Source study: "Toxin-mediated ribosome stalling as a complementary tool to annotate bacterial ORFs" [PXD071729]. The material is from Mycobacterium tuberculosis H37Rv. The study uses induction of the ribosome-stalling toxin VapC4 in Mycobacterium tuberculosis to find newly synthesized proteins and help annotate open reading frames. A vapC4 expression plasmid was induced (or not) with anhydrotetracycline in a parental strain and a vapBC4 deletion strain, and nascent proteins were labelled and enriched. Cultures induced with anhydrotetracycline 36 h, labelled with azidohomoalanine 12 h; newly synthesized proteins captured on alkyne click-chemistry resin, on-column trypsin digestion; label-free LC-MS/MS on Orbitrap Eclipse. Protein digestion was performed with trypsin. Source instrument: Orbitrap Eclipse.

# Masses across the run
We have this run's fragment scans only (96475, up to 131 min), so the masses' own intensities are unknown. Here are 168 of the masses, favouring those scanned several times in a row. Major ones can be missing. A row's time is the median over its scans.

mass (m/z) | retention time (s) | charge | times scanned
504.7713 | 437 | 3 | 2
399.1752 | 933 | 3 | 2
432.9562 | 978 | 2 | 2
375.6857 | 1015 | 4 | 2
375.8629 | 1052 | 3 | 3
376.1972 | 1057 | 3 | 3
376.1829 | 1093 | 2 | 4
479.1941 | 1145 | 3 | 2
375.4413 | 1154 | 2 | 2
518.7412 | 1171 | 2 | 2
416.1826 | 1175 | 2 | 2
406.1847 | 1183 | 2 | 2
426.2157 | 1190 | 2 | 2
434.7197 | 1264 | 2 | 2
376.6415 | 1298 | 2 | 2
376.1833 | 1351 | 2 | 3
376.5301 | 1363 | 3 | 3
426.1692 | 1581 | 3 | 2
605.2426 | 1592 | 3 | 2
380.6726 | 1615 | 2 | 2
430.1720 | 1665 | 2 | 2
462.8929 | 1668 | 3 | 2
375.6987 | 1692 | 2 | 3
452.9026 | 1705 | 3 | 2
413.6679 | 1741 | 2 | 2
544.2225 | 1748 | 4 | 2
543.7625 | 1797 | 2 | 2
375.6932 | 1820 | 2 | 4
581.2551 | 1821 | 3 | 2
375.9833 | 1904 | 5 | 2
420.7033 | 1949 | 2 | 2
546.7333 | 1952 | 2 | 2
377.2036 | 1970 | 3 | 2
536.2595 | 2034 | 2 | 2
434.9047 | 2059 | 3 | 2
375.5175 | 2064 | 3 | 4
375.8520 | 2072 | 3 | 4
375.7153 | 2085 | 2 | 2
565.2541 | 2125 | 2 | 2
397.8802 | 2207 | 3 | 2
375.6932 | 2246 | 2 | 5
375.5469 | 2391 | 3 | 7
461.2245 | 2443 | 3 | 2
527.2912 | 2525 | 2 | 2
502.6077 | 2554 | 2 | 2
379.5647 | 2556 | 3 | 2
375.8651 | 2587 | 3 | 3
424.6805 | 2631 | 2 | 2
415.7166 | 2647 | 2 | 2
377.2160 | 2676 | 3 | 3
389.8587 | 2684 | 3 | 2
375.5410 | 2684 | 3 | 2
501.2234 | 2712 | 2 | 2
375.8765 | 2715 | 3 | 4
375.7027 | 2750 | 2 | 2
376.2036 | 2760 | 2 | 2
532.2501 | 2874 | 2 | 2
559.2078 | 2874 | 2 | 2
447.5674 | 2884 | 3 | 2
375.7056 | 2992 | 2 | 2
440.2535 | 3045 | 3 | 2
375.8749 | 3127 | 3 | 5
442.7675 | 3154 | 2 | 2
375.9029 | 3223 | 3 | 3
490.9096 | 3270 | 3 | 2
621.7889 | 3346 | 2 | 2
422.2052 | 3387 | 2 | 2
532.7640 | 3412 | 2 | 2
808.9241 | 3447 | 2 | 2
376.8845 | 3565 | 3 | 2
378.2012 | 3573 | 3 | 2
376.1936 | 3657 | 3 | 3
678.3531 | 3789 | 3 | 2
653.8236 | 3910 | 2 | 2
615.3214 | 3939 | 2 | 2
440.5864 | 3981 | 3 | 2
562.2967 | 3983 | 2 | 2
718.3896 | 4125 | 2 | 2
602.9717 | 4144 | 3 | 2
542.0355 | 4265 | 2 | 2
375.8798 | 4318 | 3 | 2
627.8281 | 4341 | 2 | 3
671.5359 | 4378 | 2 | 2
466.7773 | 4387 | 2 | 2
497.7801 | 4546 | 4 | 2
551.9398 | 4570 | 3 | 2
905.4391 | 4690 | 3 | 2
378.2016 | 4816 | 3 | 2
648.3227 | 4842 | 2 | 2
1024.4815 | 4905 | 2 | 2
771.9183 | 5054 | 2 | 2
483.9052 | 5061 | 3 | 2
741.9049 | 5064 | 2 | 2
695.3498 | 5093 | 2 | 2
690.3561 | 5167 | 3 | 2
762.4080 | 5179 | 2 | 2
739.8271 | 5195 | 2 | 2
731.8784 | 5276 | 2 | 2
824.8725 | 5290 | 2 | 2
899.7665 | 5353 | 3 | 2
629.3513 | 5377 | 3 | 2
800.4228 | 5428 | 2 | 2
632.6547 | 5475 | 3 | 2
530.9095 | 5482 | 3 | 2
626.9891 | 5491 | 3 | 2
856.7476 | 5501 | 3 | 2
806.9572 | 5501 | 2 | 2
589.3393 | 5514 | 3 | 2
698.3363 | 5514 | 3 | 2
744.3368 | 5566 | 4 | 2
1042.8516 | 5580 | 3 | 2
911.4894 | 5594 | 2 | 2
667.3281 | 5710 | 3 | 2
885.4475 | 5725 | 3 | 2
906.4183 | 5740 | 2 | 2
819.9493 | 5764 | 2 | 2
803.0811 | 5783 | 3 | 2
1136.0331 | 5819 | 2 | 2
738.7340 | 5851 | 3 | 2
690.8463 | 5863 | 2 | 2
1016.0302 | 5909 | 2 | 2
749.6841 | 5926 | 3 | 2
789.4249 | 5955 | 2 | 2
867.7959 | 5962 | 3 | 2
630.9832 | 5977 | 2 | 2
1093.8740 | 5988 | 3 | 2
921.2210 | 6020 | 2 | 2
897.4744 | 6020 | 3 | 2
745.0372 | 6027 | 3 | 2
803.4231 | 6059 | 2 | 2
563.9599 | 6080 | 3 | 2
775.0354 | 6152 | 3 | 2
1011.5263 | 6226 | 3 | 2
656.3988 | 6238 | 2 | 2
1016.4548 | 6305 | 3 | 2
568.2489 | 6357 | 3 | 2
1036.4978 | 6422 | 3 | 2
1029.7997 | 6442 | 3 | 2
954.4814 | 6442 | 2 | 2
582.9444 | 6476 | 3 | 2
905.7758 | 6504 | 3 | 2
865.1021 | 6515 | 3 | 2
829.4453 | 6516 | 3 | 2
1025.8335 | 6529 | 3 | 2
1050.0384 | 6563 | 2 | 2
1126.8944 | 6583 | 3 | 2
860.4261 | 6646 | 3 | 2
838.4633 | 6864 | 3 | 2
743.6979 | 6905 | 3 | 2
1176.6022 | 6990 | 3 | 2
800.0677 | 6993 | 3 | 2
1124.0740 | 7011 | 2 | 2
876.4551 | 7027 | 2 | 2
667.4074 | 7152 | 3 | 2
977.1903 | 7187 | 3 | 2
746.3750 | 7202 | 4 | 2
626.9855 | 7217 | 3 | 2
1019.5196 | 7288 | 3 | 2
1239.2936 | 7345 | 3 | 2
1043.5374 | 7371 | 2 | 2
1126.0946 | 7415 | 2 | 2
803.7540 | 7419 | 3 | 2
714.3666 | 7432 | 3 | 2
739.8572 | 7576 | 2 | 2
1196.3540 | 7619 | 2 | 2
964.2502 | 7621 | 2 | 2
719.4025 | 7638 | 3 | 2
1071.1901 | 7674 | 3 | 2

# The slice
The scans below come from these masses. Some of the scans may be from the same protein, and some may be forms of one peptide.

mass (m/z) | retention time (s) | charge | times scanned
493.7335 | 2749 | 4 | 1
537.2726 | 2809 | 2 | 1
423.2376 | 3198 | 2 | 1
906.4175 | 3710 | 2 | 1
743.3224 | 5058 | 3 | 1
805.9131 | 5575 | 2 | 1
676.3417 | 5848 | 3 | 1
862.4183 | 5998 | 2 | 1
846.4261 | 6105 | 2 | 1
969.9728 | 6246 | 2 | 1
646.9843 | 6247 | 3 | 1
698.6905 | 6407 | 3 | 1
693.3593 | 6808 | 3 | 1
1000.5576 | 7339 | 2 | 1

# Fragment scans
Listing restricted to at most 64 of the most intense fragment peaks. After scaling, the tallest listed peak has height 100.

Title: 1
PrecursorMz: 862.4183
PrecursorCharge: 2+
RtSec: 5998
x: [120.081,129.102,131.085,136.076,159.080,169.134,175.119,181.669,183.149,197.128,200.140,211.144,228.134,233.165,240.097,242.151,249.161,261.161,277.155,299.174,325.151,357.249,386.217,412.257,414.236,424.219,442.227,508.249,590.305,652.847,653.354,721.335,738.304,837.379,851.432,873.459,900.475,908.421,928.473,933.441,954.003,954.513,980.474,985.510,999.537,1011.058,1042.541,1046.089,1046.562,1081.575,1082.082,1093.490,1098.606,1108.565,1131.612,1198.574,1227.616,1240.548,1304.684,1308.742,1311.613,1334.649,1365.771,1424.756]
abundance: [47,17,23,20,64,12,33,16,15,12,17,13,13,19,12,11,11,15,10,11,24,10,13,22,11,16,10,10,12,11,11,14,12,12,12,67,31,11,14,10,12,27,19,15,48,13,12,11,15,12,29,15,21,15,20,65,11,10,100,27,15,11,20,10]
Matched peaks:
175.12 → y_1+
738.30 → y_5+
837.38 → y_6+
908.42 → y_7+
1093.49 → y_9+
1240.55 → y_10+
1311.61 → y_11+
120.08 → imm F
Possible identities:
  VELAAFNAAVTDW(+31.99)ER [0.35]

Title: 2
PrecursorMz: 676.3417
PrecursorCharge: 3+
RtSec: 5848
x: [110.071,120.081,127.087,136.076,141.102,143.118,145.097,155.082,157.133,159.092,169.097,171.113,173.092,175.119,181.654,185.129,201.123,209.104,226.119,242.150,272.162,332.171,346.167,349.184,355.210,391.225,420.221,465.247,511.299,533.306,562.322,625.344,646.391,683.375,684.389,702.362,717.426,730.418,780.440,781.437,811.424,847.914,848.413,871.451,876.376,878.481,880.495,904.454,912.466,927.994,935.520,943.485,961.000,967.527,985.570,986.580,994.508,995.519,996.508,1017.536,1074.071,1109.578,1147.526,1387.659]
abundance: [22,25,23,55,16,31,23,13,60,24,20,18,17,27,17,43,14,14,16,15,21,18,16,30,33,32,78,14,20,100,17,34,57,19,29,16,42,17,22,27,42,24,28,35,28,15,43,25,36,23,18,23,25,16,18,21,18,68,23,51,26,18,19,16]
Matched peaks:
175.12 → y_1+
349.18 → y_3+
420.22 → y_4+
533.31 → y_5+
646.39 → y_6+
717.43 → y_7+
880.50 → y_8+
995.52 → y_9+
171.11 → b_2+
272.16 → b_3+
1147.53 → b_11+
143.12 → a_2+
136.08 → imm Y
Possible identities:
  GLTPASDYNIDYAILASSR [0.99]
Looks chimeric with: IAGSGPAILLIHGIGDNSTTWNGVHAK, charge 4, m/z 675.61; its peaks: b_2+ 185.13, b_3+ 242.15, y_3+ 355.21, y_5+ 511.30, y_6+ 625.34, y_7+ 811.42, y_8+ 912.47

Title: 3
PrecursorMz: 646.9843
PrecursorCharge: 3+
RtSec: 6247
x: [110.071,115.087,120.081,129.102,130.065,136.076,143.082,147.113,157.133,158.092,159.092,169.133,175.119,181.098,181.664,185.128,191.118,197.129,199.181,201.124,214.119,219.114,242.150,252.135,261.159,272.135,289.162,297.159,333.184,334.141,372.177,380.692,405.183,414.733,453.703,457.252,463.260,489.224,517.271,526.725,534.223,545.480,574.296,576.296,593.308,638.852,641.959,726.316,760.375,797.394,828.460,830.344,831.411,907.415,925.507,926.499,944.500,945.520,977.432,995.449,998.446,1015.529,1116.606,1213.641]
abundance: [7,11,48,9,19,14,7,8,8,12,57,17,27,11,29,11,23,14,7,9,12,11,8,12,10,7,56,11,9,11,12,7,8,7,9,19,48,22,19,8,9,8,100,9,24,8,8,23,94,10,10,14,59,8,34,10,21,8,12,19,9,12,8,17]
Matched peaks:
175.12 → y_1+
289.16 → y_2+
517.27 → y_4+
574.30 → y_5+
760.38 → y_6+
380.69 → y_6++
831.41 → y_7+
944.50 → y_8+
1015.53 → y_9+
1213.64 → y_11+
219.11 → b_2+
334.14 → b_3+
726.32 → b_7+
995.45 → b_10+
158.09 → y_1-NH3+
272.14 → y_2-NH3+
372.18 → y_6-NH3++
926.50 → y_8-H2O+
977.43 → b_10-H2O+
191.12 → a_2+
157.13 → int(AL-CO)
185.13 → int(AL)
120.08 → imm F
159.09 → imm W
Possible identities:
  FADSSFAPTALAWGLDNR [0.99]

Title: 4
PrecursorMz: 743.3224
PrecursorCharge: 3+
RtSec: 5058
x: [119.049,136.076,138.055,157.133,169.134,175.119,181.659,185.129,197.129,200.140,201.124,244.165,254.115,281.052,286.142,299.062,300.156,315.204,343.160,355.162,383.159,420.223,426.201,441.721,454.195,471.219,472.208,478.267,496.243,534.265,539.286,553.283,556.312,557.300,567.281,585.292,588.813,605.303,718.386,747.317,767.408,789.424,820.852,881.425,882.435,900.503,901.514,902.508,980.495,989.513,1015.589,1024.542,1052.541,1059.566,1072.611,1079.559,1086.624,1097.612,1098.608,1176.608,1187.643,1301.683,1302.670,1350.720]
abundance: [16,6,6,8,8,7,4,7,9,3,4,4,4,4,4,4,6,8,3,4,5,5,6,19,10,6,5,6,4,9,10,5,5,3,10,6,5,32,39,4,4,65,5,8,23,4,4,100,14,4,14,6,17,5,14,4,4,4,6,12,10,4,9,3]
Matched peaks:
175.12 → y_1+
747.32 → y_14++
820.85 → y_15++
Possible identities:
  GTDGSAVFADSNGPHGMSSMFR [0.60]
Looks chimeric with: LADNGILAIANTGSR, charge 2, m/z 743.41; its peaks: b_2+ 185.13, b_3+ 300.16, y_4+ 420.22, b_5+ 471.22, y_5+ 534.27, y_6+ 605.30, y_7+ 718.39, y_8+ 789.42, y_9+ 902.51, y_10+ 1015.59, y_11+ 1072.61, y_13+ 1301.68

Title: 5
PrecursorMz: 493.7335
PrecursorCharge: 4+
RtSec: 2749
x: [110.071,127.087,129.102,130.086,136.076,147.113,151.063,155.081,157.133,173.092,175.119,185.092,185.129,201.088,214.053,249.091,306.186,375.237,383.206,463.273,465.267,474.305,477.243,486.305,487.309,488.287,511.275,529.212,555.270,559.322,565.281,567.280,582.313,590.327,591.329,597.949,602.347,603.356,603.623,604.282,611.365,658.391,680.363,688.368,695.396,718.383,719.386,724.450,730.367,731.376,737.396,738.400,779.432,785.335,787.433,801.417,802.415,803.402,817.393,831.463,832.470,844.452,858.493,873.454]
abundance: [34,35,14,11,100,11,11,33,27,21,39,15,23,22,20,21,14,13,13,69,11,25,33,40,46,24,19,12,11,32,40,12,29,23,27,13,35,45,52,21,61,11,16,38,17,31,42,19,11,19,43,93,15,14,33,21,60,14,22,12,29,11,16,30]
Matched peaks:
175.12 → y_1+
375.24 → y_3+
474.31 → y_4+
611.37 → y_5+
306.19 → y_5++
724.45 → y_6+
511.28 → y_8++
565.28 → y_14+++
603.62 → y_15+++
110.07 → imm H
136.08 → imm Y
Possible identities:
  YDEREGNSC(+57.02)HIHVSLR [0.99]
Looks chimeric with: AEVEAALER, charge 2, m/z 494.26; its peaks: b_2+ 201.09, y_4+ 488.29, y_5+ 559.32, y_6+ 688.37, y_7+ 787.43

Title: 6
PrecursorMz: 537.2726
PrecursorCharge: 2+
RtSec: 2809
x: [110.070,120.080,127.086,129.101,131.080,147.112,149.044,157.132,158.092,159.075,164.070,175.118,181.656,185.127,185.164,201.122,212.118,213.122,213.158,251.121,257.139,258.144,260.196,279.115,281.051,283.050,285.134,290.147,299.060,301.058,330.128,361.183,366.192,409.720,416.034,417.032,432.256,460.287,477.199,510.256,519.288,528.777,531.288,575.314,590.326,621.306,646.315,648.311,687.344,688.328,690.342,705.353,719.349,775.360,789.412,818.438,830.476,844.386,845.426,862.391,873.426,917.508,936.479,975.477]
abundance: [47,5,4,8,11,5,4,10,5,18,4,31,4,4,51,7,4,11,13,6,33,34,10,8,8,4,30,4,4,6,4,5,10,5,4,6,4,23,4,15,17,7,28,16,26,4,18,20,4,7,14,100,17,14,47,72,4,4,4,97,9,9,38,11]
Matched peaks:
175.12 → y_1+
460.29 → y_4+
575.31 → y_5+
690.34 → y_6+
789.41 → y_7+
936.48 → y_8+
285.13 → b_2+
158.09 → y_1-NH3+
366.19 → b_3-H2O+
257.14 → a_2+
330.13 → int(VDD)
477.20 → int(FVDD)
110.07 → imm H
120.08 → imm F
Possible identities:
  HFVDDIATR [0.99]
Looks chimeric with: VLSEDGLADR, charge 2, m/z 537.77; its peaks: b_2+ 213.16, y_2+ 290.15, y_3+ 361.18, y_5+ 531.29, y_6+ 646.32, y_7+ 775.36, y_8+ 862.39, y_9+ 975.48

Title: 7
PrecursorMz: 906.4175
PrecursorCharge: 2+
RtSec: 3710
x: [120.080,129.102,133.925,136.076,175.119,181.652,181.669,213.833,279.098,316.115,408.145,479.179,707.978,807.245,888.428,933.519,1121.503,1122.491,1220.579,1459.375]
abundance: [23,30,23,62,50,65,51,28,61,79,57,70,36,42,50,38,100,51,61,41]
Matched peaks:
1121.50 → y_9+
1220.58 → y_10+
279.10 → b_2+
408.15 → b_3+
479.18 → b_4+
129.10 → y_1-H2O+
316.12 → int(DEA)
136.08 → imm Y
Possible identities:
  YDEALVTC(+57.02)DNHAIYK [0.90]

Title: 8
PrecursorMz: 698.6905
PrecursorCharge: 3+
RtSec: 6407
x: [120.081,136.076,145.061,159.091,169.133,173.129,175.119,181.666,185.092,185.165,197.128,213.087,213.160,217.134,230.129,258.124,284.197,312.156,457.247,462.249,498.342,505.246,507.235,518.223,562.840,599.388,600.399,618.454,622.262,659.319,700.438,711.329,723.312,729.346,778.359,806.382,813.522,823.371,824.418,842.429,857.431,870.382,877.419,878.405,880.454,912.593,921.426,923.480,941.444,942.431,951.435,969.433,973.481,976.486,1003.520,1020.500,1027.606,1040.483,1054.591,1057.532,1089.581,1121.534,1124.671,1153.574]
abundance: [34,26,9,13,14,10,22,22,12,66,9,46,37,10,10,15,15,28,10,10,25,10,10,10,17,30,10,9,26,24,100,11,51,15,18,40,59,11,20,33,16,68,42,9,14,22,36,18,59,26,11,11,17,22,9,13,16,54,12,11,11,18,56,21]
Matched peaks:
175.12 → y_1+
507.24 → y_4+
622.26 → y_5+
723.31 → y_6+
870.38 → y_7+
1040.48 → y_9+
1153.57 → y_10+
941.44 → y_18++
213.16 → b_2+
284.20 → b_3+
842.43 → b_9+
1054.59 → b_11+
806.38 → y_7-CH4SO+
877.42 → y_8-CH4SO+
976.49 → y_9-CH4SO+
824.42 → b_9-H2O+
923.48 → b_10-H2O+
185.17 → a_2+
120.08 → imm F
Possible identities:
  LVAAGDVDTVIVAFTDM(+15.99)QGR [0.99]
Looks chimeric with: WAFTYATQPDVITTPLIR, charge 3, m/z 698.37; its peaks: b_2+ 258.12, y_4+ 498.34, y_5+ 599.39, y_6+ 700.44, y_7+ 813.52, y_8+ 912.59, y_10+ 1124.67

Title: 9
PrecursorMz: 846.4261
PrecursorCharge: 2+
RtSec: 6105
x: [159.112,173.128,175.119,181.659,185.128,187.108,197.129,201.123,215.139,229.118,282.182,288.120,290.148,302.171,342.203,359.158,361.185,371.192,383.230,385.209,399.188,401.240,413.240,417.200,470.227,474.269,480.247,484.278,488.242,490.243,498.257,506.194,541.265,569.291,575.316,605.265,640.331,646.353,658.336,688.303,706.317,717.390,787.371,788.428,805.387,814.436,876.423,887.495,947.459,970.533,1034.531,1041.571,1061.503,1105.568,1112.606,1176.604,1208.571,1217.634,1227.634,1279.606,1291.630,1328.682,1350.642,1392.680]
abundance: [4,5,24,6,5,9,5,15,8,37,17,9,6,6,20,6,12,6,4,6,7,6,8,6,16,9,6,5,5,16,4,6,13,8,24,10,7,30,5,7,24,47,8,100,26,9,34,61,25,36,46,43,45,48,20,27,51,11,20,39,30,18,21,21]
Matched peaks:
175.12 → y_1+
490.24 → y_3+
605.27 → y_4+
706.32 → y_5+
805.39 → y_6+
876.42 → y_7+
947.46 → y_8+
1061.50 → y_9+
1208.57 → y_10+
1279.61 → y_11+
1350.64 → y_12+
229.12 → b_2+
342.20 → b_3+
413.24 → b_4+
484.28 → b_5+
688.30 → y_5-H2O+
787.37 → y_6-H2O+
201.12 → a_2+
385.21 → int(ELAA)
Possible identities:
  VELAAFNAAVTDWER [0.99]
Looks chimeric with: VSITDAAM(+15.99)VAAATLADR, charge 2, m/z 846.44; its peaks: b_2+ 187.11, y_2+ 290.15, y_3+ 361.19, b_4+ 401.24, y_4+ 474.27, y_5+ 575.32, y_6+ 646.35, y_7+ 717.39, y_8+ 788.43, y_9+ 887.50, y_10+ 1034.53, y_11+ 1105.57, y_12+ 1176.60, y_13+ 1291.63, y_14+ 1392.68

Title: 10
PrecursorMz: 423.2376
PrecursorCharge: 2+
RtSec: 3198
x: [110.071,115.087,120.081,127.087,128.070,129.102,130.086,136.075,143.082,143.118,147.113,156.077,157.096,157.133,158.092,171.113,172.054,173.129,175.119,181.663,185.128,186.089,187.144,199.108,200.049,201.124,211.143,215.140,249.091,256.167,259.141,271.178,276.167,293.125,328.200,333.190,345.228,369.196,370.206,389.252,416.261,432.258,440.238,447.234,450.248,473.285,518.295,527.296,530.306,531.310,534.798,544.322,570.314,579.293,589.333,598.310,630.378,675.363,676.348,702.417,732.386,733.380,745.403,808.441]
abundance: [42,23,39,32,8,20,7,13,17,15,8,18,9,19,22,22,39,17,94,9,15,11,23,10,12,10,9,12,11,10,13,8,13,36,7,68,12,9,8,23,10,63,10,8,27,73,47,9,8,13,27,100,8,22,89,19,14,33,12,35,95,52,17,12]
Matched peaks:
175.12 → y_1+
345.23 → y_3+
416.26 → y_4+
473.29 → y_5+
544.32 → y_6+
675.36 → y_7+
732.39 → y_8+
171.11 → b_2+
158.09 → y_1-NH3+
271.18 → y_2-NH3+
328.20 → y_3-NH3+
527.30 → y_6-NH3+
143.12 → a_2+
186.09 → int(GAG)
Possible identities:
  LGMAGAGLR [0.99]

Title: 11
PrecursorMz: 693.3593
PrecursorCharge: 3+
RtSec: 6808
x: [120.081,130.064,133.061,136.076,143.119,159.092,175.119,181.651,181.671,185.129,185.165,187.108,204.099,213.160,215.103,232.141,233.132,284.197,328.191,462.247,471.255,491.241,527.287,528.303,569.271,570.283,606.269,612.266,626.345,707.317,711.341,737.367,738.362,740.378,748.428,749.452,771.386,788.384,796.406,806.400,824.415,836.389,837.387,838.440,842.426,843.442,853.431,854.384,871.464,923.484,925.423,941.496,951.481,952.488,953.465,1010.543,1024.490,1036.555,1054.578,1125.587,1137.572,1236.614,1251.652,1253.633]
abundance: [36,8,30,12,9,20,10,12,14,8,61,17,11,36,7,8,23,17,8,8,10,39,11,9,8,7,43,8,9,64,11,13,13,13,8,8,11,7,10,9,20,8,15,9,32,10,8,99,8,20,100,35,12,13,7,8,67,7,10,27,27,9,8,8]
Compared with scan 8, the neutral mass is about 15.99 Da lighter. The peaks in common include scan 8's b_2+, b_3+, b_9+, b_11+ and y_1+. Shifted by that mass: scan 8's y_4+ to 491.24, y_5+ to 606.27, y_6+ to 707.32, y_7+ to 854.38, y_9+ to 1024.49.
Matched peaks:
175.12 → y_1+
232.14 → y_2+
491.24 → y_4+
606.27 → y_5+
707.32 → y_6+
854.38 → y_7+
925.42 → y_8+
1024.49 → y_9+
1137.57 → y_10+
213.16 → b_2+
284.20 → b_3+
527.29 → b_6+
626.35 → b_7+
842.43 → b_9+
941.50 → b_10+
1054.58 → b_11+
824.42 → b_9-H2O+
923.48 → b_10-H2O+
185.17 → a_2+
187.11 → int(DV-CO)
215.10 → int(DV)
120.08 → imm F
Possible identities:
  LVAAGDVDTVIVAFTDMQGR [0.99]

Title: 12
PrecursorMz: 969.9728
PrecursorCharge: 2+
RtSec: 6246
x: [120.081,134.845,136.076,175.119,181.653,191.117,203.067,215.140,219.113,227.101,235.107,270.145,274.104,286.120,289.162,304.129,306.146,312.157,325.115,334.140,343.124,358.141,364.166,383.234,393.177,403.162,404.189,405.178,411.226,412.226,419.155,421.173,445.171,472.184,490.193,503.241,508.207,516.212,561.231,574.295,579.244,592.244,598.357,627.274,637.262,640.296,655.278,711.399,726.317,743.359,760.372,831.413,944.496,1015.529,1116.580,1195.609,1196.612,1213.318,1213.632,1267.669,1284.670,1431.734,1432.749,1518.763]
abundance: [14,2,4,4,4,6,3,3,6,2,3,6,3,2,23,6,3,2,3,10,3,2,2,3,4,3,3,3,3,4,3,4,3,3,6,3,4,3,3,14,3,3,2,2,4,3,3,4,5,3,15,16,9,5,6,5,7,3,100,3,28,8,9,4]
The same neutral mass as scan 3, at another charge and at about the same time. The peaks in common include that scan's y_1+, y_2+, y_5+, y_6+, y_7+, y_8+, y_9+ and y_11+.
Matched peaks:
175.12 → y_1+
289.16 → y_2+
404.19 → y_3+
574.30 → y_5+
760.37 → y_6+
831.41 → y_7+
944.50 → y_8+
1015.53 → y_9+
1116.58 → y_10+
1213.63 → y_11+
1284.67 → y_12+
1431.73 → y_13+
1518.76 → y_14+
219.11 → b_2+
334.14 → b_3+
421.17 → b_4+
508.21 → b_5+
655.28 → b_6+
726.32 → b_7+
1195.61 → y_11-H2O+
1196.61 → y_11-NH3+
403.16 → b_4-H2O+
490.19 → b_5-H2O+
637.26 → b_6-H2O+
191.12 → a_2+
306.15 → a_3+
393.18 → a_4+
627.27 → a_6+
203.07 → int(DS)
235.11 → int(SF)
270.15 → int(APT)
274.10 → int(ADS)
120.08 → imm F
1432.75 → y_13+ M+1
Possible identities:
  FADSSFAPTALAWGLDNR [0.99]

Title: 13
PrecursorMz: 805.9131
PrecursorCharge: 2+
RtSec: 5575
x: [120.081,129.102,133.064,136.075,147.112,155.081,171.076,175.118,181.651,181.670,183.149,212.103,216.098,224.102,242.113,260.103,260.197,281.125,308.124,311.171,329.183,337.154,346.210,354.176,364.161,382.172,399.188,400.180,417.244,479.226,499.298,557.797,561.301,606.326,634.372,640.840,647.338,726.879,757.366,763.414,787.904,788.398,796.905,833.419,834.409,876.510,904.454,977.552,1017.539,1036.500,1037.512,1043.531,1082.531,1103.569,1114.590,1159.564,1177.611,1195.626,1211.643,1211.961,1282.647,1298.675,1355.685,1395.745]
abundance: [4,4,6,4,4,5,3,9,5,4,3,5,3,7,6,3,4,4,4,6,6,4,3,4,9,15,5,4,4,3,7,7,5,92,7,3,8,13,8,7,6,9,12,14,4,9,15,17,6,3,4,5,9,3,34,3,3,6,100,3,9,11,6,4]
Matched peaks:
175.12 → y_1+
417.24 → y_3+
647.34 → y_5+
833.42 → y_6+
904.45 → y_7+
1017.54 → y_8+
1114.59 → y_9+
557.80 → y_9++
1211.64 → y_10+
606.33 → y_10++
1298.68 → y_11+
1355.69 → y_12+
726.88 → y_13++
400.18 → b_5+
640.84 → y_11-H2O++
382.17 → b_5-H2O+
479.23 → b_6-H2O+
796.91 → precursor-H2O++
155.08 → int(GP)
212.10 → int(GPG)
224.10 → int(PGS-H2O)
242.11 → int(PGS)
Possible identities:
  TGPGSPPLAWTELER [0.99]

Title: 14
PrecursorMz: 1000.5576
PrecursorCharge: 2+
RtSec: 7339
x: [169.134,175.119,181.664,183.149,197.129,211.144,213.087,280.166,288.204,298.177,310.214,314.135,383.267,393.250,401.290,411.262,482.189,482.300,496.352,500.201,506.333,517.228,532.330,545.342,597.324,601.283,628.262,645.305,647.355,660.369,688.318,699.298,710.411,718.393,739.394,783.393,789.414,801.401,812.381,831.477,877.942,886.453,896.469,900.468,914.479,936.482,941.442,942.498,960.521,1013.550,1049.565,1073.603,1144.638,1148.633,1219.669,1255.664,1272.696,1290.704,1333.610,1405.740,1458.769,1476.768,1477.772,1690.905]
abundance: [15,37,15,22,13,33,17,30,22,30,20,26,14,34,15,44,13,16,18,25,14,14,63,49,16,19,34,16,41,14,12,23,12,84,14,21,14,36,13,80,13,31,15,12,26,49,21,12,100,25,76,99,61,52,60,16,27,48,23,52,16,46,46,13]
Matched peaks:
175.12 → y_1+
545.34 → y_5+
660.37 → y_6+
789.41 → y_7+
936.48 → y_8+
1049.57 → y_9+
1148.63 → y_10+
1219.67 → y_11+
1290.70 → y_12+
1405.74 → y_13+
1476.77 → y_14+
1690.91 → y_16+
211.14 → b_2+
310.21 → b_3+
411.26 → b_4+
710.41 → b_7+
1272.70 → y_12-H2O+
1458.77 → y_14-H2O+
393.25 → b_4-H2O+
506.33 → b_5-H2O+
183.15 → a_2+
383.27 → a_4+
280.17 → int(PVT-H2O)
298.18 → int(PVT)
482.30 → int(PVTLA)
597.32 → int(PVTLAD)
1477.77 → y_14+ M+1
Possible identities:
  LPVTLADAAVLFEDSALVR [0.99]
Looks chimeric with: LGVDTDSLLVSQPDTGEQALEIADMLIR, charge 3, m/z 1000.51; its peaks: y_2+ 288.20, y_3+ 401.29, y_4+ 532.33, b_6+ 601.28, y_5+ 647.36, b_7+ 688.32, y_6+ 718.39, b_8+ 801.40, y_7+ 831.48, b_9+ 914.48, y_8+ 960.52, b_10+ 1013.55, y_9+ 1073.60, y_10+ 1144.64

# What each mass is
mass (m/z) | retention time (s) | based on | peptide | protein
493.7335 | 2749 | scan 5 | YDEREGNSC(+57.02)HIHVSLR | glnA4
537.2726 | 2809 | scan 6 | HFVDDIATR | glnA4
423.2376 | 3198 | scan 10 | LGMAGAGLR | glnA4
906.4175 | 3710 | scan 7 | YDEALVTC(+57.02)DNHAIYK | glnA4
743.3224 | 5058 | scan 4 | GTDGSAVFADSNGPHGMSSMFR (uncertain) | glnA4, if the peptide is right
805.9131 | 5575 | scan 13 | TGPGSPPLAWTELER | glnA4
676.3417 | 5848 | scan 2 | GLTPASDYNIDYAILASSR | glnA4
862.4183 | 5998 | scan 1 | VELAAFNAAVTDW(+31.99)ER (only a guess) | glnA4, if the peptide is right
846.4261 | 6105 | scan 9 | VELAAFNAAVTDWER | glnA4
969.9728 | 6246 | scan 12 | FADSSFAPTALAWGLDNR | glnA4
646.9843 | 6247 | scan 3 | FADSSFAPTALAWGLDNR | glnA4
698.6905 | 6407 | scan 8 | LVAAGDVDTVIVAFTDM(+15.99)QGR | glnA4
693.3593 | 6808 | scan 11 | LVAAGDVDTVIVAFTDMQGR | glnA4
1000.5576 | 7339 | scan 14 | LPVTLADAAVLFEDSALVR | glnA4

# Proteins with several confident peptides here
- Scans 2, 3, 5, 6, 7, 8, 9, 10, 11, 12, 13 and 14: 10 peptides of Probable glutamine synthetase GlnA4 (Glutamine synthase) (GS-II) (glnA4, I6X5K1). These scans cover residues 2-36, 46-54, 167-185, 195-203, 222-236, 256-271, 320-337, 401-419 and 436-450 of its 457 residues. Scans 1 and 4 may belong here too.